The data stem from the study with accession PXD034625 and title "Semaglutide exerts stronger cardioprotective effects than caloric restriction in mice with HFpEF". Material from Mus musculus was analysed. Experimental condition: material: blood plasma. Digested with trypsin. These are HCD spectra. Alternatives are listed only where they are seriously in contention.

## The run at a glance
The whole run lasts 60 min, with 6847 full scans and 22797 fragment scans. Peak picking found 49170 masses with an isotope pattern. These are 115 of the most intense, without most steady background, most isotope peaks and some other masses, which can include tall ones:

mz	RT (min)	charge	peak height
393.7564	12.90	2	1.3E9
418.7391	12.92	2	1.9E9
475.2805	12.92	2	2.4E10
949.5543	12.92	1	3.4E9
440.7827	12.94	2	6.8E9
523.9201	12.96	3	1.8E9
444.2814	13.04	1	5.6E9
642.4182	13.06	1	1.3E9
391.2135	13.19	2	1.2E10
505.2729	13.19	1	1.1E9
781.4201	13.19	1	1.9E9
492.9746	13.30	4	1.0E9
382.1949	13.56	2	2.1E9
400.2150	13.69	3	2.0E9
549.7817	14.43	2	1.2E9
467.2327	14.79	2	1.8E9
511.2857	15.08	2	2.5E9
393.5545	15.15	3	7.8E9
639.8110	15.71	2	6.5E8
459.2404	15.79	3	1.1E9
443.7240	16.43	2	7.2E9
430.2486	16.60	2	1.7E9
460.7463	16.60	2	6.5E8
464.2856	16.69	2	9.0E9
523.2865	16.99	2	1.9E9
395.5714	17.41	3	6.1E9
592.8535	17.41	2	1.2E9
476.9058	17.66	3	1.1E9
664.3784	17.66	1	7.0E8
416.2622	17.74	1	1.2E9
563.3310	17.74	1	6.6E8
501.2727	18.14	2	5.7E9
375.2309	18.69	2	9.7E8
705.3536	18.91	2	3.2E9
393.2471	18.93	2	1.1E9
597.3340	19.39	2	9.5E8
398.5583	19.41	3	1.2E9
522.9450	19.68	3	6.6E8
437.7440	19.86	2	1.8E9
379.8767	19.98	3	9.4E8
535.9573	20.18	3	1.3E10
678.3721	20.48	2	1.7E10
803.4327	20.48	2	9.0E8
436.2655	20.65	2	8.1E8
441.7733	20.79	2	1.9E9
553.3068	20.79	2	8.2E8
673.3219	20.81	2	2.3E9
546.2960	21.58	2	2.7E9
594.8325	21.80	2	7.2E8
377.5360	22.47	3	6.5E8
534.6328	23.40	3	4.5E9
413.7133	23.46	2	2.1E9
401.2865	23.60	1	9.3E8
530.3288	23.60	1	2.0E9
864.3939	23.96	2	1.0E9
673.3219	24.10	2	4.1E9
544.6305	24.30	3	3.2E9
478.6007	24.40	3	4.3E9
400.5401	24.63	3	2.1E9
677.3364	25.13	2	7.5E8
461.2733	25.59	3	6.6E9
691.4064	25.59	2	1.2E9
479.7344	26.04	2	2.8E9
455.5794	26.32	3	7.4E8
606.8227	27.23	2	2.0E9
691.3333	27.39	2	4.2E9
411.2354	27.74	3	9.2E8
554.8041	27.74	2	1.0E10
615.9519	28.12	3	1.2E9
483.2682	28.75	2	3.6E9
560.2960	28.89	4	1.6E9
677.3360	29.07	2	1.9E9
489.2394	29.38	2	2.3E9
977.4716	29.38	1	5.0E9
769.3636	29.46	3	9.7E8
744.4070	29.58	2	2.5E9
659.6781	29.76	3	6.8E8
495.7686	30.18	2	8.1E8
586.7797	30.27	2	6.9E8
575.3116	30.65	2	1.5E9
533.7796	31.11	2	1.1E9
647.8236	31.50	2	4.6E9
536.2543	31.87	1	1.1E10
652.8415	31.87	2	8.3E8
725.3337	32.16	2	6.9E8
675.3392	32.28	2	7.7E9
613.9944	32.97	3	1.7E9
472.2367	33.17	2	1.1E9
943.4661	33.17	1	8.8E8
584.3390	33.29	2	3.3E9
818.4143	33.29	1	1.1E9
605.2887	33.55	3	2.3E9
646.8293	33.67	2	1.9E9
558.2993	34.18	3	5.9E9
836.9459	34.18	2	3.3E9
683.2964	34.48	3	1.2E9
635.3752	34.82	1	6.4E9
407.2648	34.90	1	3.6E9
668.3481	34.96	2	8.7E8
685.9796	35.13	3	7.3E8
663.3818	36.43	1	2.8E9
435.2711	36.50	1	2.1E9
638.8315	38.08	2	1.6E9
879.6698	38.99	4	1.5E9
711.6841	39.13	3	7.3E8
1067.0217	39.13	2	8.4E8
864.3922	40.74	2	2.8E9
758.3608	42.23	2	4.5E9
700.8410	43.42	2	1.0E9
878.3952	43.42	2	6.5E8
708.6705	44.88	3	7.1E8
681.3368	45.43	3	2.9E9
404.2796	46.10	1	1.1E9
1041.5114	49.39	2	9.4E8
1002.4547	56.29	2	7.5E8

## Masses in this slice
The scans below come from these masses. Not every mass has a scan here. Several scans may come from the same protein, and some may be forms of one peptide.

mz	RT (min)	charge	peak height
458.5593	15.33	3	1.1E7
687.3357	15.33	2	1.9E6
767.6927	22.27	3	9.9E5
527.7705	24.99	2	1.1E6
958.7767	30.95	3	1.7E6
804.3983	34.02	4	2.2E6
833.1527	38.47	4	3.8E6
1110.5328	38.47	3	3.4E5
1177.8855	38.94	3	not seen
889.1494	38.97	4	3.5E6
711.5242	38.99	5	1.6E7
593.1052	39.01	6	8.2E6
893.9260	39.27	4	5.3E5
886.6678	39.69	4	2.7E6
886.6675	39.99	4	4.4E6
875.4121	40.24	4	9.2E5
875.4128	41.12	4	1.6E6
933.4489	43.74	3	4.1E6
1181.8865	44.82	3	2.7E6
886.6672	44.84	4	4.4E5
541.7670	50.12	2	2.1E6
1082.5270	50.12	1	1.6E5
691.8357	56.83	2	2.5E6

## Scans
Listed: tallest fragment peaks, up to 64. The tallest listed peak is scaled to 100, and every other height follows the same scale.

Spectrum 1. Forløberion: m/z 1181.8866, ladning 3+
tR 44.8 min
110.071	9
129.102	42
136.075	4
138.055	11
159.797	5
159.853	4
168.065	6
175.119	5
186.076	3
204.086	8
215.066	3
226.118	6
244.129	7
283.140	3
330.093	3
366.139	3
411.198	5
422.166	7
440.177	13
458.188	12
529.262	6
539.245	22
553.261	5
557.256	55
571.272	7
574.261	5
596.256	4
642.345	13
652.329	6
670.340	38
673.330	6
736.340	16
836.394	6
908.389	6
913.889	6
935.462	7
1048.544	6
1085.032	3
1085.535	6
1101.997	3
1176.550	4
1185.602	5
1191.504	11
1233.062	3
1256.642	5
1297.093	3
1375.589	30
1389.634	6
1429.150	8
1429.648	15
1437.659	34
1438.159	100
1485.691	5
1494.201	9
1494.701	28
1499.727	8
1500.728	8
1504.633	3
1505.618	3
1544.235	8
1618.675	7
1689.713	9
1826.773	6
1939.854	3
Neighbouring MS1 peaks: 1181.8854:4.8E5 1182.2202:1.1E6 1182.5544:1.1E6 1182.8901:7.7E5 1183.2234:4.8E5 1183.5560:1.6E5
Assigned peaks: y1 +R at 175.119, y6 at 736.340, y8 +GD at 908.389, y11 +PGE at 1191.504, y11(2+) at 596.256, y13 +PS at 1375.589, y14 +E at 1504.633, y15 +N at 1618.675, y16 +A at 1689.713, y17 +H at 1826.773, y17(2+) at 913.889, y18 +L at 1939.854, y26(2+) at 1437.659, y27(2+) +L at 1494.201, b2 +(fo)-AD at 215.066, b3 +D at 330.093, b4 +K at 458.188, b5 +V at 557.256, b6 +L at 670.340, b19(2+) at 1085.032, y26-17(2+) at 1429.150, y27-17(2+) at 1485.691, b4-18 at 440.177, b5-18 at 539.245, b6-18 at 652.329, a5 at 529.262, a6 at 642.345, DK internal at 244.129, PGQ internal at 283.140, PGQQ internal at 411.198, PGQQY internal at 574.261, PGQQYV internal at 673.330, H immonium at 110.071, Y immonium at 136.075, b19(2+) isotope at 1085.535, y26-17(2+) isotope at 1429.648, y26(2+) isotope at 1438.159, y27(2+) isotope at 1494.701
Candidates, best first:
* (fo)-ADDKVLPGQQYVYVLHANEPSPGEGDSNC(cam)VTR (low)

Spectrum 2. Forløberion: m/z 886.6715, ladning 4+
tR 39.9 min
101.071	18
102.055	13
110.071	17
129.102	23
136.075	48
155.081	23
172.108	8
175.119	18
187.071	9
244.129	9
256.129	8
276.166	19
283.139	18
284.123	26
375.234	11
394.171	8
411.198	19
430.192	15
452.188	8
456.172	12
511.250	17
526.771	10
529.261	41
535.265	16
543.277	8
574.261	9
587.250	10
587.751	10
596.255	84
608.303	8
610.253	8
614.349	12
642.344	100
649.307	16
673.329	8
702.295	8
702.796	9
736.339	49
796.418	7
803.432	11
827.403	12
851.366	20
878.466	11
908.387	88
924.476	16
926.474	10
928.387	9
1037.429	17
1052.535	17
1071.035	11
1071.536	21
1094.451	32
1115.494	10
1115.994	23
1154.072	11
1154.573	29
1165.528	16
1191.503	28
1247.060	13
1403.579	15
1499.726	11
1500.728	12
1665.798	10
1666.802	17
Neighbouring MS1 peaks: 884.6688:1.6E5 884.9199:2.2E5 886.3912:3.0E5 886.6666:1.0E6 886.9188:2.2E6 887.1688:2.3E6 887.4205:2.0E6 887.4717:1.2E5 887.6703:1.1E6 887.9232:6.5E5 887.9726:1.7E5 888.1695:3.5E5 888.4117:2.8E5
Assigned peaks: y1 +R at 175.119, y2 +T at 276.166, y3 +V at 375.234, y4 +C(cam) at 535.265, y5 +N at 649.307, y6 +S at 736.339, y7 +D at 851.366, y8 +G at 908.387, y9 +E at 1037.429, y10 +G at 1094.451, y11 +P at 1191.503, y11(2+) at 596.255, y13 +PS(fo) at 1403.579, y13(2+) at 702.295, y20(2+) at 1115.494, b2 +AD at 187.071, b4 +DK at 430.192, b5 +V at 529.261, b6 +L at 642.344, b8 +PG at 796.418, b9 +Q at 924.476, b10 +Q at 1052.535, b10(2+) at 526.771, b11(2+) +Y at 608.303, b19(2+) at 1071.035, y11-18(2+) at 587.250, b5-18 at 511.250, b5-18(2+) at 256.129, a6 at 614.349, PG internal at 155.081, DK internal at 244.129, PGQ internal at 283.139, PGE internal at 284.123, PGQQ internal at 411.198, HANE internal at 452.188, NEPS(fo) internal at 456.172, PGQQY internal at 574.261, PGQQYV internal at 673.329, Q immonium at 101.071, E immonium at 102.055, H immonium at 110.071, Y immonium at 136.075, y11-18(2+) isotope at 587.751, y13(2+) isotope at 702.796, b19(2+) isotope at 1071.536, y20(2+) isotope at 1115.994
Candidates, best first:
* ADDKVLPGQQYVYVLHANEPS(fo)PGEGDSNC(cam)VTR (fairly high)

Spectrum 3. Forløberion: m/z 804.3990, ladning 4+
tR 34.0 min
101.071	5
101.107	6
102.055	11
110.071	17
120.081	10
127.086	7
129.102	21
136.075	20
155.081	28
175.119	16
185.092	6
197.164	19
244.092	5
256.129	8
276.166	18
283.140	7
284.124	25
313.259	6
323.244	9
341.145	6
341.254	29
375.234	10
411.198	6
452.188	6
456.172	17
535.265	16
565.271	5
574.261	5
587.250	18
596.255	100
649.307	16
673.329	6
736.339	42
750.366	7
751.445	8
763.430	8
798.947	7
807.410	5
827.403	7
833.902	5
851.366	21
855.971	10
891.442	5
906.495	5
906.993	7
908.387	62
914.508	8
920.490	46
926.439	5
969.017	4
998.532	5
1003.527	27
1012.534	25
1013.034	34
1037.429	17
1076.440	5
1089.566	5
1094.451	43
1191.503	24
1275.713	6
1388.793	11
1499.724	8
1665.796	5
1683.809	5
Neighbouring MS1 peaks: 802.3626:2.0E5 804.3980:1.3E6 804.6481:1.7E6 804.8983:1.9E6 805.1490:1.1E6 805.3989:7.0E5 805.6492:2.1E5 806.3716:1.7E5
Relative to scan 2, this peptide measures about 329.09 Da lighter. Shared peaks include that scan's y5, y6, y7, y8, y9, y10, y11 and y11(2+).
Assigned peaks: y1 +R at 175.119, y2 +T at 276.166, y3 +V at 375.234, y4 +C(cam) at 535.265, y5 +N at 649.307, y6 +S at 736.339, y7 +D at 851.366, y8 +G at 908.387, y9 +E at 1037.429, y10 +G at 1094.451, y11 +P at 1191.503, y11(2+) at 596.255, b3 +KVL at 341.254, b7 at 751.445, b8 +Y at 914.508, b11 +VYV at 1275.713, b12 +L at 1388.793, b13(2+) +H at 763.430, b14(2+) +A at 798.947, b15(2+) +N at 855.971, b16(2+) +E at 920.490, b17(2+) +P at 969.017, b18(2+) +S at 1012.534, b20(2+) +PG at 1089.566, y10-18 at 1076.440, y11-18(2+) at 587.250, b3-18 at 323.244, b18-18(2+) at 1003.527, a1 at 101.107, a3 at 313.259, PG-28 internal at 127.086, PG internal at 155.081, PS internal at 185.092, NE internal at 244.092, PGQ internal at 283.140, PGE internal at 284.124, NEP internal at 341.145, PGQQ internal at 411.198, HANE internal at 452.188, PGEGD internal at 456.172, PGQQY internal at 574.261, PGQQYV internal at 673.329, Q immonium at 101.071, E immonium at 102.055, H immonium at 110.071, Y immonium at 136.075, b18(2+) isotope at 1013.034
Candidates, best first:
* KVLPGQQYVYVLHANEPSPGEGDSNC(cam)VTR (high)

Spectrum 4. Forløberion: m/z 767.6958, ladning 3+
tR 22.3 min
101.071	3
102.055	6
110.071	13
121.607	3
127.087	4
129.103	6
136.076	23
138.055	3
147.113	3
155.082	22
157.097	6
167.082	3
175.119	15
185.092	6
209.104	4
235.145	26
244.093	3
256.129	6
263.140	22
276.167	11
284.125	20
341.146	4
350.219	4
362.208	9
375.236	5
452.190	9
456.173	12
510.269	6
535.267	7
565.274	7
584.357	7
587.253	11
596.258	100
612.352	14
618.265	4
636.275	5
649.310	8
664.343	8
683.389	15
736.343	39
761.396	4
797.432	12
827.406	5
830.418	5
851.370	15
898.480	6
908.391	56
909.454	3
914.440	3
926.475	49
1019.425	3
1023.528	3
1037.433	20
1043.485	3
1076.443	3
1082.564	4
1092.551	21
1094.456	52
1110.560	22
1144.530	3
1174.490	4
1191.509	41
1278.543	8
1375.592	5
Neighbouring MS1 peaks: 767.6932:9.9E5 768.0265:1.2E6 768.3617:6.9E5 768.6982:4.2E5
Relative to scan 3, this peptide measures about 913.50 Da lighter. The peaks in common include scan 3's y5, y6, y7, y8, y9, y10, y11 and y11(2+). Shifted by that mass: scan 3's b11 to 362.208 (b3 here).
Assigned peaks: y1 +R at 175.119, y2 +T at 276.167, y3 +V at 375.236, y4 +C(cam) at 535.267, y5 +N at 649.310, y6 +S at 736.343, y7 +D at 851.370, y8 +G at 908.391, y9 +E at 1037.433, y10 +G at 1094.456, y11 +P at 1191.509, y11(2+) at 596.258, y12 +S at 1278.543, y13 +P at 1375.592, b2 +VY at 263.140, b3 +V at 362.208, b5 +LH at 612.352, b6 +A at 683.389, b7 +N at 797.432, b8 +E at 926.475, b9 +P at 1023.528, b10 +S at 1110.560, y9-18 at 1019.425, y10-18 at 1076.443, y11-17 at 1174.490, y11-18(2+) at 587.253, b8-17 at 909.454, b10-18 at 1092.551, a2 at 235.145, a5 at 584.357, a8 at 898.480, a10 at 1082.564, PG-28 internal at 127.087, PG internal at 155.082, PS-28 internal at 157.097, PS-18 internal at 167.082, PS internal at 185.092, HA internal at 209.104, NE internal at 244.093, PGE internal at 284.125, NEP internal at 341.146, VLH internal at 350.219, HANE internal at 452.190, PGEGD internal at 456.173, E immonium at 102.055, H immonium at 110.071, Y immonium at 136.076
Candidates, best first:
* VYVLHANEPSPGEGDSNC(cam)VTR (fairly high)

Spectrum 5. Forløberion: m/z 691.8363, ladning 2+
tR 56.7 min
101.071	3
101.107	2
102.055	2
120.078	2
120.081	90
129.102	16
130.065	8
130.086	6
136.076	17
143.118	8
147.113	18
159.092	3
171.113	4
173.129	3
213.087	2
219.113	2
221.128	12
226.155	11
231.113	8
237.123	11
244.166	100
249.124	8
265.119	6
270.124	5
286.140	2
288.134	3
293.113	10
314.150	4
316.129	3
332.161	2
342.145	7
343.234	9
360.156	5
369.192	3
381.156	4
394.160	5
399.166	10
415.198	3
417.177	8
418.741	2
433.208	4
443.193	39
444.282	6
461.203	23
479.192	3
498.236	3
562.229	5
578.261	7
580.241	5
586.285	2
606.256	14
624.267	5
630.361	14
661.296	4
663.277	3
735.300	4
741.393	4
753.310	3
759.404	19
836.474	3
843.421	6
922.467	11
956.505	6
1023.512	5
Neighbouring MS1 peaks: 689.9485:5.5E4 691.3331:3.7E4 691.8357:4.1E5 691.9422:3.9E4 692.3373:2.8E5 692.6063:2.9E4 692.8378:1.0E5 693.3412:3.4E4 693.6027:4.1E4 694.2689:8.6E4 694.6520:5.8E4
Assigned peaks: y1 +K at 147.113, y2 +P at 244.166, y3 +V at 343.234, y4 +T at 444.282, y5 +W at 630.361, y6 +E at 759.404, y7 +Y at 922.467, y8 +T at 1023.512, b2 +ET(-h2o) at 213.087, b3 +F at 360.156, b4 +T at 461.203, b5 +Y at 624.267, b6 +E at 753.310, y1-18 at 129.102, y1-17 at 130.086, y2-18 at 226.155, y6-18 at 741.393, b3-18 at 342.145, b4-18 at 443.193, b5-18 at 606.256, b6-18 at 735.300, a1 at 102.055, a3 at 332.161, a4 at 433.208, FT-28 internal at 221.128, T(-h2o)F internal at 231.113, TY-28 internal at 237.123, FT internal at 249.124, TY internal at 265.119, WT-18 internal at 270.124, WT internal at 288.134, YE internal at 293.113, EW internal at 316.129, TYE internal at 394.160, EWT-18 internal at 399.166, EWT internal at 417.177, YEW internal at 479.192, TYEW internal at 580.241, K immonium at 101.107, F immonium at 120.081, Y immonium at 136.076, W immonium at 159.092
Candidates, best first:
* ET(-h2o)FTYEWTVPK (low)
* E(-h2o)TFTYEWTVPK (low)
The site of the modification is ambiguous.

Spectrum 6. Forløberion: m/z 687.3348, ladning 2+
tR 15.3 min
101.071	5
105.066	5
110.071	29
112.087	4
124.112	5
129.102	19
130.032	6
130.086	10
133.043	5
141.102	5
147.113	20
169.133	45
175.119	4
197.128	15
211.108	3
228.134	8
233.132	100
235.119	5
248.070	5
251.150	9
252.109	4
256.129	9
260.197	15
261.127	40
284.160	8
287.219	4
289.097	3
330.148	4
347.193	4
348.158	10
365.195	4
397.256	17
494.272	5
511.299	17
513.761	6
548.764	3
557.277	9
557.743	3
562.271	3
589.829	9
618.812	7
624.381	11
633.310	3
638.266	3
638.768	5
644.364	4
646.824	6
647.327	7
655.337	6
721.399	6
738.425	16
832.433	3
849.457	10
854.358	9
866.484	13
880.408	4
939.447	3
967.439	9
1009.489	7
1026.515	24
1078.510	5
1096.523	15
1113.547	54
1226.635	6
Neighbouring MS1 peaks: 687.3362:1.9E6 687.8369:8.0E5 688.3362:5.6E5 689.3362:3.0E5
Assigned peaks: y1 +K at 147.113, y2 +L at 260.197, y3 +H at 397.256, y4 +N at 511.299, y5 +L at 624.381, y6 +N at 738.425, y7 +Q at 866.484, y8 +C(cam) at 1026.515, y8(2+) at 513.761, y9 +S at 1113.547, y9(2+) at 557.277, y10 +L at 1226.635, b2 +M(ox)L at 261.127, b3 +S at 348.158, b9(2+) at 557.743, y1-18 at 129.102, y1-17 at 130.086, y4-17 at 494.272, y6-17 at 721.399, y7-17 at 849.457, y8-17 at 1009.489, y9-17 at 1096.523, y9-17(2+) at 548.764, b2-64 at 197.128, b3-64 at 284.160, b3-18 at 330.148, a2 at 233.132, precursor-64(2+) at 655.337, NL internal at 228.134, SC(cam) internal at 248.070, HL internal at 251.150, NH internal at 252.109, C(cam)Q internal at 289.097, LNH internal at 365.195, Q immonium at 101.071, H immonium at 110.071, C(cam) immonium at 133.043
Candidates, best first:
* M(ox)LSC(cam)QNLNHLK (high)

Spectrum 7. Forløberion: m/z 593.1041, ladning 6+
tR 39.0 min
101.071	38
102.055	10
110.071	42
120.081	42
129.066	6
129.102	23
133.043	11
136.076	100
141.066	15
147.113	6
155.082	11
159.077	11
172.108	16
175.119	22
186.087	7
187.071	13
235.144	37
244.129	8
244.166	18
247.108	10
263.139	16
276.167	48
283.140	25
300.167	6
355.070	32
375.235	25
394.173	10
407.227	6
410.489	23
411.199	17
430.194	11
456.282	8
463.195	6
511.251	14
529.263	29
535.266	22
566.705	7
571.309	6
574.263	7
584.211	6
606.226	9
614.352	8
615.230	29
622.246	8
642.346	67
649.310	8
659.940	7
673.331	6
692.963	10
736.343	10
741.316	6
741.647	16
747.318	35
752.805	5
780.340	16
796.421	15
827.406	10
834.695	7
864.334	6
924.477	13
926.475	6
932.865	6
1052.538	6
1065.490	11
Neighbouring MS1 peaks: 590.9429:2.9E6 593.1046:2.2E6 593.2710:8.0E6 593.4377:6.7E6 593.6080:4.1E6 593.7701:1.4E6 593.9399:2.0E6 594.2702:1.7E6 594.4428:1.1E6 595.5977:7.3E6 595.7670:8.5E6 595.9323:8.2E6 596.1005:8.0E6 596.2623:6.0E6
Against scan 2, the neutral mass is about 9.92 Da heavier. Shared peaks include that scan's b9, b10, y1, y2, y3, y4, y5 and y6.
Assigned peaks: y1 +R at 175.119, y2 +T at 276.167, y3 +V at 375.235, y4 +C(cam) at 535.266, y5 +N at 649.310, y6 +S at 736.343, y10(2+) at 566.705, y11(2+) +P at 615.230, y16(2+) at 864.334, y17(2+) +H at 932.865, y17(3+) at 622.246, y18(3+) +L at 659.940, y19(3+) +V at 692.963, y20(3+) +Y at 747.318, y21(3+) +V at 780.340, y22(3+) +Y at 834.695, b2 +AD at 187.071, b4 +DK at 430.194, b5 +V at 529.263, b6 +L at 642.346, b8 +PG at 796.421, b9 +Q at 924.477, b10 +Q at 1052.538, y11-18(2+) at 606.226, b5-18 at 511.251, a2 at 159.077, a6 at 614.352, PG internal at 155.082, GQ internal at 186.087, YV-28 internal at 235.144, DK internal at 244.129, YV internal at 263.139, PGQ internal at 283.140, PGQQ internal at 411.199, DKVL internal at 456.282, PGQQY internal at 574.263, PGQQYV internal at 673.331, Q immonium at 101.071, E immonium at 102.055, H immonium at 110.071, C(cam) immonium at 133.043, Y immonium at 136.076
Candidates, best first:
* ADDKVLPGQQYVYVLHANEPSPGEGDSNC(cam)VTR with a calcium ion in place of two protons (+37.947 Da) (unlocalised) (fairly high)

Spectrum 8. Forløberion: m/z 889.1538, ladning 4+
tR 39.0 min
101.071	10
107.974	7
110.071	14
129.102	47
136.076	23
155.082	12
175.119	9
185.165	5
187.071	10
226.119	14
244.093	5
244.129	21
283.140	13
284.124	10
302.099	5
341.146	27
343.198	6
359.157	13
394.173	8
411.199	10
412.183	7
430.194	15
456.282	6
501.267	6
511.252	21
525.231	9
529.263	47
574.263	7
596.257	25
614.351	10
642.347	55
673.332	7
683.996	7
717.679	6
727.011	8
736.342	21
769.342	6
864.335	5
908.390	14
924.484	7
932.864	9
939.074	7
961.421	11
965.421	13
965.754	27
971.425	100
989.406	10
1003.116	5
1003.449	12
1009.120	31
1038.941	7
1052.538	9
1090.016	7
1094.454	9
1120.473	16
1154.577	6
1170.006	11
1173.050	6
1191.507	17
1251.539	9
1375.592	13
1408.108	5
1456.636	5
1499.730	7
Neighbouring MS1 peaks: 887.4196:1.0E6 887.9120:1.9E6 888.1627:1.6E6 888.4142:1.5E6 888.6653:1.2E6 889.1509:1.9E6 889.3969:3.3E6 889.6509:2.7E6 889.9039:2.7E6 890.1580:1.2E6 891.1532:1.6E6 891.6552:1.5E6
Same neutral mass as scan 7, at another charge and at about the same time. A modification may sit on another residue here, which would move the fragments between the two sites. Shared peaks include that scan's b5, b6, b9, b10, y1, y6, y16(2+) and y17(2+).
Assigned peaks: y1 +R at 175.119, y6 at 736.342, y8 +GD at 908.390, y10 +GE at 1094.454, y11 +P at 1191.507, y11(2+) at 596.257, y13 +PS at 1375.592, y16(2+) +ANE(ca) at 864.335, y17(2+) +H at 932.864, y18(2+) +L at 989.406, y19(2+) +V at 1038.941, y20(2+) +Y at 1120.473, y21(2+) +V at 1170.006, y22(2+) +Y at 1251.539, y25(2+) +GQQ at 1408.108, y25(3+) at 939.074, y26(2+) +P at 1456.636, y26(3+) at 971.425, y27(3+) +L at 1009.120, b2 +AD at 187.071, b3 +D at 302.099, b4 +K at 430.194, b5 +V at 529.263, b6 +L at 642.347, b9 +PGQ at 924.484, b10 +Q at 1052.538, b19(2+) at 1090.016, b19(3+) at 727.011, b4-18 at 412.183, b5-18 at 511.252, b21-18(2+) at 1173.050, a5 at 501.267, a6 at 614.351, PG internal at 155.082, GEG internal at 244.093, DK internal at 244.129, PGQ internal at 283.140, PGE internal at 284.124, PGEG internal at 341.146, DKV internal at 343.198, DDK internal at 359.157, PGQQ internal at 411.199, DKVL internal at 456.282, PSPGEG internal at 525.231, PGQQY internal at 574.263, PGQQYV internal at 673.332, Q immonium at 101.071, H immonium at 110.071, Y immonium at 136.076
Candidates, best first:
* ADDKVLPGQQYVYVLHANEPSPGEGDSNC(cam)VTR and a calcium ion in place of two protons (+37.947 Da), position not fixed by the fragments (fairly high)

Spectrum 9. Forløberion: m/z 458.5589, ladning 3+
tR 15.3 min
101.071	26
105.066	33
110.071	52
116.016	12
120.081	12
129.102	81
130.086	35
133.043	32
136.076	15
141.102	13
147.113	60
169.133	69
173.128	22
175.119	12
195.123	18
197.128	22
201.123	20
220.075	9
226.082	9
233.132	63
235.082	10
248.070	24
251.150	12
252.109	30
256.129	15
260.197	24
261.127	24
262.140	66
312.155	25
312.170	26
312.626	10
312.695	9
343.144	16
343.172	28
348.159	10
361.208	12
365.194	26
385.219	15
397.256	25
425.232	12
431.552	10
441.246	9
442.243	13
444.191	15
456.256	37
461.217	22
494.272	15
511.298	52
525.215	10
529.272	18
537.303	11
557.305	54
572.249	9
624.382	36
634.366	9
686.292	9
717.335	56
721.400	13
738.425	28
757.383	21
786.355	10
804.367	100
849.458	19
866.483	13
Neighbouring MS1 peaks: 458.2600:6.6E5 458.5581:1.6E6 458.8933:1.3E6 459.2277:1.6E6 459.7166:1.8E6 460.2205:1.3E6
Same neutral mass as scan 6, in a different charge state and at about the same time. The peaks in common include that scan's b3, y1, y2, y3, y4, y5, y6 and y7.
Assigned peaks: y1 +K at 147.113, y2 +L at 260.197, y3 +H at 397.256, y4 +N at 511.298, y5 +L at 624.382, y5(2+) at 312.695, y6 +N at 738.425, y7 +Q at 866.483, b2 +M(ox)L at 261.127, b3 +S at 348.159, y1-18 at 129.102, y1-17 at 130.086, y4-17 at 494.272, y6-17 at 721.400, y7-17 at 849.458, y7-17(2+) at 425.232, b2-64 at 197.128, b4-64 at 444.191, b5-64 at 572.249, b6-64 at 686.292, a2 at 233.132, LNH internal at 365.194, Q immonium at 101.071, H immonium at 110.071, C(cam) immonium at 133.043
Candidates, best first:
* M(ox)LSC(cam)QNLNHLK (high)

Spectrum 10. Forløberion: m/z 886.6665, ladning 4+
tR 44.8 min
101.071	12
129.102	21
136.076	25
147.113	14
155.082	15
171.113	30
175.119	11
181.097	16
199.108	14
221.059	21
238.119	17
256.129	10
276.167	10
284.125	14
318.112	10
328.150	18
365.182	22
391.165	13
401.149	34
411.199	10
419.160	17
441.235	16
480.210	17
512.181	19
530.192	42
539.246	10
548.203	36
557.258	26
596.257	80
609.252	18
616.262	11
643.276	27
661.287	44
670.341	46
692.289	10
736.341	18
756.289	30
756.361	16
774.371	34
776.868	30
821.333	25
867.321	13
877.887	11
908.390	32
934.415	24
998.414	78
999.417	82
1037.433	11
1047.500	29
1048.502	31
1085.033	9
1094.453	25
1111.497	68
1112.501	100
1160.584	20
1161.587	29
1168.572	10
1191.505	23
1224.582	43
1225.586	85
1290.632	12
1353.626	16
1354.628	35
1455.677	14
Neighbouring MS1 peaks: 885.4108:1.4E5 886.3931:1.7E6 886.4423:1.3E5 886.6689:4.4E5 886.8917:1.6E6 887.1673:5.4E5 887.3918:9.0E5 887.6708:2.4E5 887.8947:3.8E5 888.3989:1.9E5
Assigned peaks: y1 +R at 175.119, y2 +T at 276.167, y6 at 736.341, y8 +GD at 908.390, y9 +E at 1037.433, y10 +G at 1094.453, y11 +P at 1191.505, y11(2+) at 596.257, b5 at 557.258, b6 +L at 670.341, b19(2+) at 1085.033, b5-18 at 539.246, b21-17(2+) at 1168.572, PGE internal at 284.125, PGQQ internal at 411.199, Q immonium at 101.071, Y immonium at 136.076
Candidates, best first:
* (fo)-ADDKVLPGQQYVYVLHANEPSPGEGDSNC(cam)VTR (very low)

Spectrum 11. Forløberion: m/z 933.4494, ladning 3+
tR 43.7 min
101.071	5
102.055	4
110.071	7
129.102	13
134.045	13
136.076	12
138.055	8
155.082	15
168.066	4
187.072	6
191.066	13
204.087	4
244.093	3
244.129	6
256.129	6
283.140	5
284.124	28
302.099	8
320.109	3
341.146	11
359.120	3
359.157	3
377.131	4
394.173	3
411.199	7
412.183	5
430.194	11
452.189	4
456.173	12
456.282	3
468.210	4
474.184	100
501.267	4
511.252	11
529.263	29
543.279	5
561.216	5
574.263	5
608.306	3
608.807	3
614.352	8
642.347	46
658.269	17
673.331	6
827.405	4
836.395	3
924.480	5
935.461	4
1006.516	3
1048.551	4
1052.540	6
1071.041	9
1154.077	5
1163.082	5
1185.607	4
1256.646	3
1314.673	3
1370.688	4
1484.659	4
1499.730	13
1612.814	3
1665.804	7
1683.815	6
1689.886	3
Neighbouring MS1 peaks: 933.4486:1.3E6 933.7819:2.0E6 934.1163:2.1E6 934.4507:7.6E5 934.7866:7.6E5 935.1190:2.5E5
Against scan 2, this peptide measures about 745.33 Da lighter. Shared peaks include scan 2's b2, b4, b5, b6, b9, b10, b11(2+) and b19(2+).
Assigned peaks: y1 +D at 134.045, y2 +G at 191.066, y3 +E at 320.109, y4 +G at 377.131, y5 +P at 474.184, y6 +S at 561.216, y7 +P at 658.269, y14 at 1484.659, b2 +AD at 187.072, b3 +D at 302.099, b4 +K at 430.194, b5 +V at 529.263, b6 +L at 642.347, b9 +PGQ at 924.480, b10 +Q at 1052.540, b11(2+) +Y at 608.306, b12 +V at 1314.673, b15 +YVL at 1689.886, b18(2+) +HAN at 1006.516, b19(2+) +E at 1071.041, b21(2+) +PS at 1163.082, y4-18 at 359.120, y5-18 at 456.173, b4-18 at 412.183, b5-18 at 511.252, b5-18(2+) at 256.129, b21-18(2+) at 1154.077, a5 at 501.267, a6 at 614.352, PG internal at 155.082, NE internal at 244.093, DK internal at 244.129, PGQ internal at 283.140, PGE internal at 284.124, NEP internal at 341.146, DDK internal at 359.157, PGQQ internal at 411.199, HANE internal at 452.189, DKVL internal at 456.282, PSPGE internal at 468.210, PGQQY internal at 574.263, PGQQYV internal at 673.331, Q immonium at 101.071, E immonium at 102.055, H immonium at 110.071, Y immonium at 136.076, b11(2+) isotope at 608.807
Candidates, best first:
* ADDKVLPGQQYVYVLHANEPSPGEGD (high)

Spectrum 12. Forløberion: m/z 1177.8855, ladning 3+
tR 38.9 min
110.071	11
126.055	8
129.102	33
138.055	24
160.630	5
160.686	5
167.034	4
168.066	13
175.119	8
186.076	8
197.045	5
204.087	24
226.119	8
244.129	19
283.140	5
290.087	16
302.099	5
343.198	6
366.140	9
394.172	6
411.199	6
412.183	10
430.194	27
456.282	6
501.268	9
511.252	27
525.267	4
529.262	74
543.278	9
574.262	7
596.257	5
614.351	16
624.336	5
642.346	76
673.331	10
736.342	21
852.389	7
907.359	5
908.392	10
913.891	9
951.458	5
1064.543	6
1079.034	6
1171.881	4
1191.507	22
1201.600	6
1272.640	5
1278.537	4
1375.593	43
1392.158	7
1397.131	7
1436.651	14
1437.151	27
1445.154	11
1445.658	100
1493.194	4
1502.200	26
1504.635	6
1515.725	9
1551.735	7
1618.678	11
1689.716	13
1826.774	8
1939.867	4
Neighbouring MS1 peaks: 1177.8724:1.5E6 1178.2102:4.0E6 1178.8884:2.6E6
Assigned peaks: -
Candidates, best first: no reliable match

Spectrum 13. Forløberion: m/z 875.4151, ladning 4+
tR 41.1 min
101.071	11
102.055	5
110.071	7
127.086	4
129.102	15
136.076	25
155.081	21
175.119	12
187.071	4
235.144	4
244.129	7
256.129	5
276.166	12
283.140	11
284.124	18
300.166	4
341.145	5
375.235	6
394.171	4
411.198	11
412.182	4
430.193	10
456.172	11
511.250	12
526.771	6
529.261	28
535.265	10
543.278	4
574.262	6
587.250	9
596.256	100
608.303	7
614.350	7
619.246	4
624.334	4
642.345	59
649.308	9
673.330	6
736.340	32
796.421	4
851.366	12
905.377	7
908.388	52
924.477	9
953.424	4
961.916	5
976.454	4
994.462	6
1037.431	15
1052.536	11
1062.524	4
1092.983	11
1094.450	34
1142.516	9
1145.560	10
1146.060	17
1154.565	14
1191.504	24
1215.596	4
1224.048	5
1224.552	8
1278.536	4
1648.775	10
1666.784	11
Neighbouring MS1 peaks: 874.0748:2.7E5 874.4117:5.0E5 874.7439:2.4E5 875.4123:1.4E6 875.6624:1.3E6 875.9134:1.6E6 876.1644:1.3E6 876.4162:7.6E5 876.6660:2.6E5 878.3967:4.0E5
Compared with scan 2, this peptide measures about 45.03 Da lighter. Shared peaks include scan 2's y5, y6, y7, y8, y9, y10, y11 and y11(2+). Moved by the same mass, divided by the ion's charge: that scan's y20(2+) to 1092.983.
Assigned peaks: y1 +R at 175.119, y2 +T at 276.166, y3 +V at 375.235, y4 +C(cam) at 535.265, y5 +N at 649.308, y6 +S at 736.340, y7 +D at 851.366, y8 +G at 908.388, y9 +E at 1037.431, y10 +G at 1094.450, y11 +P at 1191.504, y11(2+) at 596.256, y12 +S at 1278.536, y17(2+) at 905.377, y18(2+) +L at 961.916, y20(2+) +YV at 1092.983, y21(2+) +V at 1142.516, y22(2+) +Y at 1224.048, b2 +AD at 187.071, b4 +DK at 430.193, b5 +V at 529.261, b6 +L at 642.345, b8 +PG at 796.421, b9 +Q at 924.477, b10 +Q at 1052.536, b10(2+) at 526.771, b11 +Y at 1215.596, b11(2+) at 608.303, b19(2+) at 1062.524, b21(2+) +PS at 1154.565, y11-18(2+) at 587.250, b4-18 at 412.182, b5-18 at 511.250, b5-18(2+) at 256.129, b6-18 at 624.334, b21-18(2+) at 1145.560, b21-17(2+) at 1146.060, a6 at 614.350, PG-28 internal at 127.086, PG internal at 155.081, DK internal at 244.129, PGQ internal at 283.140, PGE internal at 284.124, PGEG internal at 341.145, PGQQ internal at 411.198, PGEGD internal at 456.172, PGQQY internal at 574.262, PGQQYV internal at 673.330, Q immonium at 101.071, E immonium at 102.055, H immonium at 110.071, Y immonium at 136.076, y22(2+) isotope at 1224.552
Candidates, best first:
* ADDKVLPGQQYVYVLHAN(-nh3)EPSPGEGDSNC(cam)VTR (medium)

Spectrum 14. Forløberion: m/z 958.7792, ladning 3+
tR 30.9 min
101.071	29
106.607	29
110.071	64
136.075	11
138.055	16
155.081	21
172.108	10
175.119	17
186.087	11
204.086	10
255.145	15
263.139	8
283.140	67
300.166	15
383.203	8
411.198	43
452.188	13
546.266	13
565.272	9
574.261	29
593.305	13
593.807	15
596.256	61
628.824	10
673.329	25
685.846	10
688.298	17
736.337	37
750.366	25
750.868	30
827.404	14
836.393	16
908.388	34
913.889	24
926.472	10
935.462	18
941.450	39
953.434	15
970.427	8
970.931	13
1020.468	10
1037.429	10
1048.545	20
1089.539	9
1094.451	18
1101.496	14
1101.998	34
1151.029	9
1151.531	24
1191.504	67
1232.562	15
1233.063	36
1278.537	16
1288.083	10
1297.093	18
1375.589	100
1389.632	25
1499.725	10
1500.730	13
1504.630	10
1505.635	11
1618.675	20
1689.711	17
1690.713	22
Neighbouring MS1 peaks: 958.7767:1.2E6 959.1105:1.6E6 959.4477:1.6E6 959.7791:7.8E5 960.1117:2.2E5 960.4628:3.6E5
Relative to scan 3, this peptide measures about 340.25 Da lighter. Recurring here: scan 3's y1, y6, y8, y9, y10, y11 and y11(2+). Moved by the same mass, divided by the ion's charge: that scan's b7 to 411.198 (b4 here), b8 to 574.261 (b5 here), b11 to 935.462 (b8 here), b12 to 1048.545 (b9 here), b13(2+) to 593.305 (b10(2+) here).
Assigned peaks: y1 +R at 175.119, y6 at 736.337, y8 +GD at 908.388, y9 +E at 1037.429, y10 +G at 1094.451, y11 +P at 1191.504, y11(2+) at 596.256, y12 +S at 1278.537, y13 +P at 1375.589, y13(2+) at 688.298, y14 +E at 1504.630, y15 +N at 1618.675, y16 +A at 1689.711, y17(2+) +H at 913.889, y18(2+) +L at 970.427, y20(2+) +YV at 1101.496, y21(2+) +V at 1151.029, y22(2+) +Y at 1232.562, b2 +PG at 155.081, b3 +Q at 283.140, b4 +Q at 411.198, b5 +Y at 574.261, b6 +V at 673.329, b7 +Y at 836.393, b8 +V at 935.462, b9 +L at 1048.545, b10(2+) +H at 593.305, b11(2+) +A at 628.824, b12(2+) +N at 685.846, b13 +E at 1499.725, b13(2+) at 750.366, y23-17(2+) at 1288.083, a3 at 255.145, a4 at 383.203, a5 at 546.266, GQ internal at 186.087, YV internal at 263.139, HANE internal at 452.188, Q immonium at 101.071, H immonium at 110.071, Y immonium at 136.075, b10(2+) isotope at 593.807, b13(2+) isotope at 750.868, y18(2+) isotope at 970.931, y20(2+) isotope at 1101.998, y21(2+) isotope at 1151.531, y22(2+) isotope at 1233.063, b13 isotope at 1500.730, y14 isotope at 1505.635, y16 isotope at 1690.713
Candidates, best first:
* PGQQYVYVLHANEPSPGEGDSNC(cam)VTR (high)

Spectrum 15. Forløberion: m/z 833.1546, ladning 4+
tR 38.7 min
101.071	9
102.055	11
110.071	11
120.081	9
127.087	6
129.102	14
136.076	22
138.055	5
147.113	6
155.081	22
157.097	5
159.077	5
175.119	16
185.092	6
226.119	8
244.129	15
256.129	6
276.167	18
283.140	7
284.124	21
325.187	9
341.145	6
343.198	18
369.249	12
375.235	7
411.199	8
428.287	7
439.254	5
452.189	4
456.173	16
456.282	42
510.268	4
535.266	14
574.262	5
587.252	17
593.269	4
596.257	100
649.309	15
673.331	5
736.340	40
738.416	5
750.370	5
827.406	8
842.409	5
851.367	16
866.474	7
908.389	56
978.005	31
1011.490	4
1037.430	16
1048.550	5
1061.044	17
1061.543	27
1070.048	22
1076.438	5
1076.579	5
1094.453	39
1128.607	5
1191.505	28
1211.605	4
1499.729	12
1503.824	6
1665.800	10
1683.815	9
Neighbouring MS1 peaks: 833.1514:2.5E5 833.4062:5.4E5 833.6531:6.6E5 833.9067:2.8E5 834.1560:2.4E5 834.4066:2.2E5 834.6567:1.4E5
Relative to scan 3, this peptide measures about 115.02 Da heavier. Shared peaks include scan 3's y5, y6, y7, y8, y9, y10, y11 and y11(2+). Shifted by that mass, divided by the ion's charge: scan 3's b3 to 456.282 (b4 here), b7 to 866.474 (b8 here), b12 to 1503.824 (b13 here), b16(2+) to 978.005 (b17(2+) here), b18(2+) to 1070.048 (b19(2+) here).
Assigned peaks: y1 +R at 175.119, y2 +T at 276.167, y3 +V at 375.235, y4 +C(cam) at 535.266, y5 +N at 649.309, y6 +S at 736.340, y7 +D at 851.367, y8 +G at 908.389, y9 +E at 1037.430, y10 +G at 1094.453, y11 +P at 1191.505, y11(2+) at 596.257, b2 +DK at 244.129, b3 +V at 343.198, b4 +L at 456.282, b7 +PGQ at 738.416, b8 +Q at 866.474, b10 +YV at 1128.607, b13 +YVL at 1503.824, b17(2+) at 978.005, b19(2+) +PS at 1070.048, b22(2+) +PGE at 1211.605, y10-18 at 1076.438, y11-18(2+) at 587.252, b2-18 at 226.119, b3-18 at 325.187, b4-17 at 439.254, b19-18(2+) at 1061.044, b19-17(2+) at 1061.543, a4 at 428.287, PG-28 internal at 127.087, PG internal at 155.081, PS-28 internal at 157.097, PS internal at 185.092, PGQ internal at 283.140, PGE internal at 284.124, NEP internal at 341.145, PGQQ internal at 411.199, HANE internal at 452.189, PGEGD internal at 456.173, PGQQY internal at 574.262, PGQQYV internal at 673.331, Q immonium at 101.071, E immonium at 102.055, H immonium at 110.071, Y immonium at 136.076
Candidates, best first:
* DKVLPGQQYVYVLHANEPSPGEGDSNC(cam)VTR (high)

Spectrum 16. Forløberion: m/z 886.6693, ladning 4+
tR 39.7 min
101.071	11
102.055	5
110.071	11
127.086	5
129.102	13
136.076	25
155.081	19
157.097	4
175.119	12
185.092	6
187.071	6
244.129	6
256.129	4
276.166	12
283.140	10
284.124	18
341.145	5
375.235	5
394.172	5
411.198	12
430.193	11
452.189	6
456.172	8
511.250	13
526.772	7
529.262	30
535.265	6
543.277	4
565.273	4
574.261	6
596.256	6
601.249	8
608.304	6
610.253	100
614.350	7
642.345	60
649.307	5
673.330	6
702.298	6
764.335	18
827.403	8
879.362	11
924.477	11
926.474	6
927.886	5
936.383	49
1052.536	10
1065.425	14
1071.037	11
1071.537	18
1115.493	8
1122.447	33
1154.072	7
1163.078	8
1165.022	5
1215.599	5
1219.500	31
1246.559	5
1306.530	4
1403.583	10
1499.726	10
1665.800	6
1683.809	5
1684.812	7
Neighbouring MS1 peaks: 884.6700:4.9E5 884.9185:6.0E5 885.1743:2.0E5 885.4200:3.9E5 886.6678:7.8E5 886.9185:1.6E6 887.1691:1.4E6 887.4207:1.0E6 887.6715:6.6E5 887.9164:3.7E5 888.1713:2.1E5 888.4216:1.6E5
Same precursor as scan 2 and at about the same time. A modification may sit on another residue here, which would move the fragments between the two sites. Shared peaks include that scan's y1, y2, y3, y4, y5, y13, y13(2+) and y20(2+).
Assigned peaks: y1 +R at 175.119, y2 +T at 276.166, y3 +V at 375.235, y4 +C(cam) at 535.265, y5 +N at 649.307, y6 +S(fo) at 764.335, y7 +D at 879.362, y8 +G at 936.383, y9 +E at 1065.425, y10 +G at 1122.447, y11 +P at 1219.500, y11(2+) at 610.253, y12 +S at 1306.530, y13 +P at 1403.583, y13(2+) at 702.298, y17(2+) at 927.886, y20(2+) +YVL at 1115.493, y21(2+) +V at 1165.022, y22(2+) +Y at 1246.559, b2 +AD at 187.071, b4 +DK at 430.193, b5 +V at 529.262, b6 +L at 642.345, b9 +PGQ at 924.477, b10 +Q at 1052.536, b10(2+) at 526.772, b11 +Y at 1215.599, b11(2+) at 608.304, b19(2+) at 1071.037, b21(2+) +PS at 1163.078, y11-18(2+) at 601.249, b5-18 at 511.250, b5-18(2+) at 256.129, b21-18(2+) at 1154.072, a6 at 614.350, PG-28 internal at 127.086, PG internal at 155.081, PS-28 internal at 157.097, PS internal at 185.092, DK internal at 244.129, PGQ internal at 283.140, PGE internal at 284.124, NEP internal at 341.145, PGQQ internal at 411.198, HANE internal at 452.189, PGEGD internal at 456.172, PGQQY internal at 574.261, PGQQYV internal at 673.330, Q immonium at 101.071, E immonium at 102.055, H immonium at 110.071, Y immonium at 136.076, b19(2+) isotope at 1071.537
Candidates, best first:
* ADDKVLPGQQYVYVLHANEPSPGEGDS(fo)NC(cam)VTR (fairly high)

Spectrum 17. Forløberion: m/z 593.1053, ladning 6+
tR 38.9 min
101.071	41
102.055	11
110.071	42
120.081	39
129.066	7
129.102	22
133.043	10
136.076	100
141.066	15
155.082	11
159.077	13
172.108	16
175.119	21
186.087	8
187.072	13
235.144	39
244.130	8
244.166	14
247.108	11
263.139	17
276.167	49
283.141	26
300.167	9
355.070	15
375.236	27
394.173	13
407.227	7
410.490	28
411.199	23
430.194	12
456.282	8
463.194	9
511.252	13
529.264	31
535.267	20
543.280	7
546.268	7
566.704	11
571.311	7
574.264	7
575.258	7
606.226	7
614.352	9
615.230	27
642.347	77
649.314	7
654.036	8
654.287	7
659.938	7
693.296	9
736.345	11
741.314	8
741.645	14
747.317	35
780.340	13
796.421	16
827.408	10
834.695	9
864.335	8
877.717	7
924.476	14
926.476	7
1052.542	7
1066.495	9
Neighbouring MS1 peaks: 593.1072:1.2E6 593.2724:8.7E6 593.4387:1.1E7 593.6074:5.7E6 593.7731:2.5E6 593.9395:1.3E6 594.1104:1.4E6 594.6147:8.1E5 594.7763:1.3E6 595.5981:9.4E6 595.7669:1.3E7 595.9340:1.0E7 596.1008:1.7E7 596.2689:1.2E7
Same neutral mass as scan 8, at another charge and at about the same time. A modification may sit on another residue here, which would move the fragments between the two sites. Recurring here: that scan's b4, b5, b6, b9, b10, y1, y6 and y16(2+).
Assigned peaks: y1 +R at 175.119, y2 +T at 276.167, y3 +V at 375.236, y4 +C(cam) at 535.267, y5 +N at 649.314, y6 +S at 736.345, y10(2+) at 566.704, y11(2+) +P at 615.230, y16(2+) at 864.335, y18(3+) +LH at 659.938, y20(3+) +YV at 747.317, y21(3+) +V at 780.340, y22(3+) +Y at 834.695, b2 +AD at 187.072, b4 +DK at 430.194, b5 +V at 529.264, b6 +L at 642.347, b8 +PG at 796.421, b9 +Q at 924.476, b10 +Q at 1052.542, y11-18(2+) at 606.226, b5-18 at 511.252, a2 at 159.077, a6 at 614.352, PG internal at 155.082, GQ internal at 186.087, YV-28 internal at 235.144, DK internal at 244.130, YV internal at 263.139, PGQ internal at 283.141, PGQQ internal at 411.199, DKVL internal at 456.282, PGQQY internal at 574.264, Q immonium at 101.071, E immonium at 102.055, H immonium at 110.071, C(cam) immonium at 133.043, Y immonium at 136.076
Candidates, best first:
* ADDKVLPGQQYVYVLHANEPSPGEGDSNC(cam)VTR with a calcium ion in place of two protons (+37.947 Da) (unlocalised) (fairly high)

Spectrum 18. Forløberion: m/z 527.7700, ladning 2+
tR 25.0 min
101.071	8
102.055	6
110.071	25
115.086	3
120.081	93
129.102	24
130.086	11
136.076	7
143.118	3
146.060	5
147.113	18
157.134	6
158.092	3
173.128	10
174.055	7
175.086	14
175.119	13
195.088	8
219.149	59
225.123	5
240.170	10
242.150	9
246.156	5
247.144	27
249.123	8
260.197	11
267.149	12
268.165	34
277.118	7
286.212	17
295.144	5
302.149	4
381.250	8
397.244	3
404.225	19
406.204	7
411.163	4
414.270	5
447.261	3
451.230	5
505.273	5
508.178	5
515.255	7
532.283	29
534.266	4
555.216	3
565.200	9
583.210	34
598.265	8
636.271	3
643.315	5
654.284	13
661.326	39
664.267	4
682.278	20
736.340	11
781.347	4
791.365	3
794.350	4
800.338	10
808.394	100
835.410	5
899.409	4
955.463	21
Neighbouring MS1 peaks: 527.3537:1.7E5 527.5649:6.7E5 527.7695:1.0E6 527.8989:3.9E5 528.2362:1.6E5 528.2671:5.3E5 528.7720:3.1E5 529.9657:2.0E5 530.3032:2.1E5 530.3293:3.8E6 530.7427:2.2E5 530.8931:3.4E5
Assigned peaks: y1 +R at 175.119, y4 +GAT at 404.225, y5 +Q at 532.283, y6 +E at 661.326, y7 +F at 808.394, y8 +F at 955.463, b2 +VF at 247.144, y1-17 at 158.092, y5-17 at 515.255, y6-18 at 643.315, y7-17 at 791.365, a2 at 219.149, FE-28 internal at 249.123, FF-28 internal at 267.149, FE internal at 277.118, FF internal at 295.144, Q immonium at 101.071, E immonium at 102.055, F immonium at 120.081
Candidates, best first:
* VFFEQGATR (high)

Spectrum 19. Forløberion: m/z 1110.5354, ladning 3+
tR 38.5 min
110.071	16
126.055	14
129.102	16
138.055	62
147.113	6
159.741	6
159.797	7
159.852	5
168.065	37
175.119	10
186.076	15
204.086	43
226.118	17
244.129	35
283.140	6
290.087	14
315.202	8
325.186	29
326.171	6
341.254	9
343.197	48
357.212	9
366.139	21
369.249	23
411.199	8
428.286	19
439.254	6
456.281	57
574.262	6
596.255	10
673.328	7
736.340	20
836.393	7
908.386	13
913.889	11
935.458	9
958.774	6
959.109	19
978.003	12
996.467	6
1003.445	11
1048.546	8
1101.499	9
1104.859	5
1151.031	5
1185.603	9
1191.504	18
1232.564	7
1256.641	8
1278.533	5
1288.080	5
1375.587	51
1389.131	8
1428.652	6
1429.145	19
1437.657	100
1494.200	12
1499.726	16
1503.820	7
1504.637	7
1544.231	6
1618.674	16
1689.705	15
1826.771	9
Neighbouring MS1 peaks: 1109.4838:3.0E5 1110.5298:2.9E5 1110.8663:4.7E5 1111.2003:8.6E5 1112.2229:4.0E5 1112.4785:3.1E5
The same neutral mass as scan 15, at another charge and at about the same time. Shared peaks include scan 15's b4, b13, b17(2+), y1, y6, y8, y11 and y11(2+).
Assigned peaks: y1 +R at 175.119, y6 at 736.340, y8 +GD at 908.386, y11 +PGE at 1191.504, y11(2+) at 596.255, y12 +S at 1278.533, y13 +P at 1375.587, y14 +E at 1504.637, y15 +N at 1618.674, y16 +A at 1689.705, y17 +H at 1826.771, y17(2+) at 913.889, y20(2+) +YVL at 1101.499, y21(2+) +V at 1151.031, y22(2+) +Y at 1232.564, y25(2+) +GQQ at 1389.131, y26(2+) +P at 1437.657, y27(2+) +L at 1494.200, y27(3+) at 996.467, b2 +DK at 244.129, b3 +V at 343.197, b4 +L at 456.281, b13 at 1503.820, b17(2+) at 978.003, y23-17(2+) at 1288.080, y26-18(2+) at 1428.652, y26-17(2+) at 1429.145, b2-18 at 226.118, b3-18 at 325.186, b3-17 at 326.171, b4-17 at 439.254, a3 at 315.202, a4 at 428.286, precursor-17(3+) at 1104.859, PGQ internal at 283.140, KVL internal at 341.254, PGQQ internal at 411.199, PGQQY internal at 574.262, PGQQYV internal at 673.328, H immonium at 110.071
Candidates, best first:
* DKVLPGQQYVYVLHANEPSPGEGDSNC(cam)VTR (high)

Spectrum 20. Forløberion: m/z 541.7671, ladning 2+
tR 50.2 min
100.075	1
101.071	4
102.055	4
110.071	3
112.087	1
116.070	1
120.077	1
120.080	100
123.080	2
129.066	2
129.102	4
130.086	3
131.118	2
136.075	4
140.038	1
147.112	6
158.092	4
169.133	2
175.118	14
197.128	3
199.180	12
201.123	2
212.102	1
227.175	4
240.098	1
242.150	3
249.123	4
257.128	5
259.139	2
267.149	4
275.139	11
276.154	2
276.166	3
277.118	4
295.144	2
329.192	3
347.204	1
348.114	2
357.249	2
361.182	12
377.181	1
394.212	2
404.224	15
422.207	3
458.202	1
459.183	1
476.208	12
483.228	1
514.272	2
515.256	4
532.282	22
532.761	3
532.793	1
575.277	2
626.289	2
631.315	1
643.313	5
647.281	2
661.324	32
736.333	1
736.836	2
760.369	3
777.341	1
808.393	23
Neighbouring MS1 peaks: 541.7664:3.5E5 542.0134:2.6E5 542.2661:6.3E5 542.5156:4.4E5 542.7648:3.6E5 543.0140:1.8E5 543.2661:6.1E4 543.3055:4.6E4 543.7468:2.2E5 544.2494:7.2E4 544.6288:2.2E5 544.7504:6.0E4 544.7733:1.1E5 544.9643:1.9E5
Relative to scan 18, this peptide measures about 27.99 Da heavier. Shared peaks include that scan's y1, y4, y5, y6 and y7. Shifted by that mass: scan 18's b2 to 275.139.
Assigned peaks: y1 +R at 175.118, y2 +T at 276.166, y3 +A at 347.204, y4 +G at 404.224, y5 +Q at 532.282, y6 +E at 661.324, y7 +F at 808.393, b2 +(fo)-VF at 275.139, b3 +F at 422.207, b6 +EQG at 736.333, y1-17 at 158.092, y2-17 at 259.139, y3-18 at 329.192, y5-18 at 514.272, y5-17 at 515.256, y6-18 at 643.313, b2-18 at 257.128, a1 at 100.075, a3 at 394.212, precursor-18(2+) at 532.761, GA internal at 129.066, FE-28 internal at 249.123, FF-28 internal at 267.149, FE internal at 277.118, FF internal at 295.144, Q immonium at 101.071, E immonium at 102.055, R-17 immonium at 112.087, F immonium at 120.080
Candidates, best first:
* (fo)-VFFEQGATR (fairly high)

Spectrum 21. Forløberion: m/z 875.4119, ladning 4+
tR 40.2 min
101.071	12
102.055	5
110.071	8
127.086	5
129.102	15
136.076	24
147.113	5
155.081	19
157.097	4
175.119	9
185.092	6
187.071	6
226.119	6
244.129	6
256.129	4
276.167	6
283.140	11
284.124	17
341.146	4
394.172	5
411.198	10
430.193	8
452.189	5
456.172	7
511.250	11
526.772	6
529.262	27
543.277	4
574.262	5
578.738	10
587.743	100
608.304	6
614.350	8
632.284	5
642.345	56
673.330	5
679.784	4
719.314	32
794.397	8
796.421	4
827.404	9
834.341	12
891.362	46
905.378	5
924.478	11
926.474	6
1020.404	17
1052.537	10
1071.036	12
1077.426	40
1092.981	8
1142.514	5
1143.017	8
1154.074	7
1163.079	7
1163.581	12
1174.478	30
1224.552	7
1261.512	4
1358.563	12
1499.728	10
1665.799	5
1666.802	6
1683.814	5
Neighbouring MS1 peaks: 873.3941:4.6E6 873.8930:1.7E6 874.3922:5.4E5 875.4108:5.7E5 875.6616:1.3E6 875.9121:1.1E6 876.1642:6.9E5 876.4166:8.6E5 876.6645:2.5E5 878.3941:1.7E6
Relative to scan 16, this peptide measures about 45.03 Da lighter. Recurring here: scan 16's b9, b10, b10(2+), b11(2+), b19(2+), b21(2+), y1 and y2. Shifted by that mass: scan 16's y6 to 719.314, y7 to 834.341, y8 to 891.362, y9 to 1020.404, y10 to 1077.426.
Assigned peaks: y1 +R at 175.119, y2 +T at 276.167, y5 +N(-nh3)C(cam)V at 632.284, y6 +S at 719.314, y7 +D at 834.341, y8 +G at 891.362, y9 +E at 1020.404, y10 +G at 1077.426, y11 +P at 1174.478, y11(2+) at 587.743, y12 +S at 1261.512, y13 +P at 1358.563, y13(2+) at 679.784, y17(2+) at 905.378, y20(2+) +YVL at 1092.981, y21(2+) +V at 1142.514, b2 +AD at 187.071, b4 +DK at 430.193, b5 +V at 529.262, b6 +L at 642.345, b8 +PG at 796.421, b9 +Q at 924.478, b10 +Q at 1052.537, b10(2+) at 526.772, b11(2+) +Y at 608.304, b19(2+) at 1071.036, b21(2+) +PS at 1163.079, y11-18(2+) at 578.738, b5-18 at 511.250, b5-18(2+) at 256.129, b21-18(2+) at 1154.074, a6 at 614.350, PG-28 internal at 127.086, PG internal at 155.081, PS-28 internal at 157.097, PS internal at 185.092, DK internal at 244.129, PGQ internal at 283.140, PGE internal at 284.124, NEP internal at 341.146, PGQQ internal at 411.198, HANE internal at 452.189, PGEGD internal at 456.172, PGQQY internal at 574.262, PGQQYV internal at 673.330, Q immonium at 101.071, E immonium at 102.055, H immonium at 110.071, Y immonium at 136.076, y21(2+) isotope at 1143.017, b21(2+) isotope at 1163.581
Candidates, best first:
* ADDKVLPGQQYVYVLHANEPSPGEGDSN(-nh3)C(cam)VTR (medium)

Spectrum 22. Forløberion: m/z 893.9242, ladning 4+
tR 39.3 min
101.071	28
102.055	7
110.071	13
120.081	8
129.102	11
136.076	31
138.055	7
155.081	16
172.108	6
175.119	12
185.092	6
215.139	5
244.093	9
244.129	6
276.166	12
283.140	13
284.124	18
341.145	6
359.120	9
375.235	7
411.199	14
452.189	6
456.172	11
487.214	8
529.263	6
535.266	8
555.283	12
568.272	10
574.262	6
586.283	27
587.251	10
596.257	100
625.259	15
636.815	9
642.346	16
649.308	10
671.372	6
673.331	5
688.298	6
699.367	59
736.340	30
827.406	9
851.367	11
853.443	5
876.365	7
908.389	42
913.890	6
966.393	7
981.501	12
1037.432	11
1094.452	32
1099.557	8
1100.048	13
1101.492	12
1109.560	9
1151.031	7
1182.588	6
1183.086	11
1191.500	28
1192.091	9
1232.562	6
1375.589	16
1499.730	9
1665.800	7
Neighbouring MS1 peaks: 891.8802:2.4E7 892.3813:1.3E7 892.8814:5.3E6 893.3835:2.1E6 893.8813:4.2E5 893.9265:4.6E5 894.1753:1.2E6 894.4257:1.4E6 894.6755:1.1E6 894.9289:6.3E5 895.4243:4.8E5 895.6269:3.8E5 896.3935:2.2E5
Relative to scan 17, this peptide measures about 19.08 Da heavier. Shared peaks include that scan's y1, y2, y3, y4, y5 and y6.
Assigned peaks: y1 +R at 175.119, y2 +T at 276.166, y3 +V at 375.235, y4 +C(cam) at 535.266, y5 +N at 649.308, y6 +S at 736.340, y7 +D at 851.367, y8 +G at 908.389, y9 +E at 1037.432, y10 +G at 1094.452, y11 +P at 1191.500, y11(2+) at 596.257, y13 +PS at 1375.589, y13(2+) at 688.298, y17(2+) at 913.890, y20(2+) +YVL at 1101.492, y21(2+) +V at 1151.031, y22(2+) +Y at 1232.562, b2 +(cam)-AD at 244.093, b3 +D at 359.120, b4 +K at 487.214, b5 +V at 586.283, b6 +L at 699.367, b8 +PG at 853.443, b9 +Q at 981.501, b10 +Q at 1109.560, b10(2+) at 555.283, b11(2+) +Y at 636.815, b19(2+) at 1099.557, y11-18(2+) at 587.251, b5-18 at 568.272, b21-18(2+) at 1182.588, b21-17(2+) at 1183.086, a1 at 101.071, a6 at 671.372, PG internal at 155.081, PS internal at 185.092, DK internal at 244.129, PGQ internal at 283.140, PGE internal at 284.124, NEP internal at 341.145, PGQQ internal at 411.199, HANE internal at 452.189, PGEGD internal at 456.172, PGQQY internal at 574.262, PGQQYV internal at 673.331, E immonium at 102.055, H immonium at 110.071, Y immonium at 136.076
Candidates, best first:
* (cam)-ADDKVLPGQQYVYVLHANEPSPGEGDSNC(cam)VTR (medium)

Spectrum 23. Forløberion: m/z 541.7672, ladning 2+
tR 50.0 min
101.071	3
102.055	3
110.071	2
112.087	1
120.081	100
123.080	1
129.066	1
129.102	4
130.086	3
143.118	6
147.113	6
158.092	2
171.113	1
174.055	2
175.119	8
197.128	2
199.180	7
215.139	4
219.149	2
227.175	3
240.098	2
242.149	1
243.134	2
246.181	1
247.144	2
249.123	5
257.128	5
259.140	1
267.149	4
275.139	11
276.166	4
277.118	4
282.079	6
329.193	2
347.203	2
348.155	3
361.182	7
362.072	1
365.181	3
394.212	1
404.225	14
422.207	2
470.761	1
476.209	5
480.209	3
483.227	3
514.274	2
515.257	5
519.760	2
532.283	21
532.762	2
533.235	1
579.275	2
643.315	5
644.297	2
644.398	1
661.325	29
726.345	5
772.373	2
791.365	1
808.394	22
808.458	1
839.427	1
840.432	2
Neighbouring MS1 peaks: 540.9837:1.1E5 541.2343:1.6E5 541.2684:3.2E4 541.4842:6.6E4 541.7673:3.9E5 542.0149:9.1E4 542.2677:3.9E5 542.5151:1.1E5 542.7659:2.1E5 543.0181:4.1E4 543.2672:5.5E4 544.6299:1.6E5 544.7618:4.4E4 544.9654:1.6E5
Same precursor as scan 20 and at about the same time. Shared peaks include scan 20's b3, y1, y2, y3, y4, y5, y6 and y7.
Assigned peaks: y1 +R at 175.119, y2 +T at 276.166, y3 +A at 347.203, y4 +G at 404.225, y5 +Q at 532.283, y6 +E at 661.325, y7 +F at 808.394, b2 +(fo)-VF at 275.139, b3 +F at 422.207, y1-17 at 158.092, y2-17 at 259.140, y3-18 at 329.193, y5-18 at 514.274, y5-17 at 515.257, y6-18 at 643.315, y6-17 at 644.297, y7-17 at 791.365, b2-18 at 257.128, b4-18 at 533.235, a2 at 247.144, a3 at 394.212, precursor-18(2+) at 532.762, GA internal at 129.066, FE-28 internal at 249.123, FE internal at 277.118, Q immonium at 101.071, E immonium at 102.055, R-17 immonium at 112.087, F immonium at 120.081
Candidates, best first:
* (fo)-VFFEQGATR (fairly high)

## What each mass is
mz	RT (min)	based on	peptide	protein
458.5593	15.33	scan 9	M(ox)LSC(cam)QNLNHLK	Cp
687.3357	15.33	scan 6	M(ox)LSC(cam)QNLNHLK	Cp
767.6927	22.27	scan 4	VYVLHANEPSPGEGDSNC(cam)VTR	Cp
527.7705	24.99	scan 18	VFFEQGATR	Cp
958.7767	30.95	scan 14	PGQQYVYVLHANEPSPGEGDSNC(cam)VTR	Cp
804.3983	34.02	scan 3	KVLPGQQYVYVLHANEPSPGEGDSNC(cam)VTR	Cp
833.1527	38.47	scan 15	DKVLPGQQYVYVLHANEPSPGEGDSNC(cam)VTR	Cp
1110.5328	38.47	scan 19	DKVLPGQQYVYVLHANEPSPGEGDSNC(cam)VTR	Cp
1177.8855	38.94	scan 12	not assigned	-
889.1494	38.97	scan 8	ADDKVLPGQQYVYVLHANEPSPGEGDSNC(cam)VTR, carrying a calcium ion in place of two protons (+37.947 Da) at an undetermined site	Cp
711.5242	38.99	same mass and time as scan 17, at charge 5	ADDKVLPGQQYVYVLHANEPSPGEGDSNC(cam)VTR, carrying a calcium ion in place of two protons (+37.947 Da) at an undetermined site	Cp
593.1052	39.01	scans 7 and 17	ADDKVLPGQQYVYVLHANEPSPGEGDSNC(cam)VTR with a calcium ion in place of two protons (+37.947 Da); the site is not settled	Cp
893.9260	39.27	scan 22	(cam)-ADDKVLPGQQYVYVLHANEPSPGEGDSNC(cam)VTR (uncertain)	Cp, if the peptide is right
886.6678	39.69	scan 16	ADDKVLPGQQYVYVLHANEPSPGEGDS(fo)NC(cam)VTR	Cp
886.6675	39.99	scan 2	ADDKVLPGQQYVYVLHANEPS(fo)PGEGDSNC(cam)VTR	Cp
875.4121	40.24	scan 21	ADDKVLPGQQYVYVLHANEPSPGEGDSN(-nh3)C(cam)VTR (uncertain)	Cp, if the peptide is right
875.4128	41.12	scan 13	ADDKVLPGQQYVYVLHAN(-nh3)EPSPGEGDSNC(cam)VTR (uncertain)	Cp, if the peptide is right
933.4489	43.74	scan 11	ADDKVLPGQQYVYVLHANEPSPGEGD	Cp
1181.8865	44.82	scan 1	(fo)-ADDKVLPGQQYVYVLHANEPSPGEGDSNC(cam)VTR (only a guess)	Cp, if the peptide is right
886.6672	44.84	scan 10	(fo)-ADDKVLPGQQYVYVLHANEPSPGEGDSNC(cam)VTR (only a guess)	Cp, if the peptide is right
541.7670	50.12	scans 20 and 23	(fo)-VFFEQGATR	Cp
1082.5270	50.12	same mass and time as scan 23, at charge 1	(fo)-VFFEQGATR	Cp
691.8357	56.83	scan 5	ET(-h2o)FTYEWTVPK (site uncertain)	Cp

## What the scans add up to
- Scans 2, 3, 4, 5, 6, 7, 8, 9, 11, 14, 15, 16, 17, 18, 19, 20 and 23: 9 peptides of Ceruloplasmin (Cp, Q61147). These scans cover residues 145-176, 334-344, 406-414 and 508-518 of its 1061 residues. Scans 1, 10, 13, 21 and 22 may belong here too.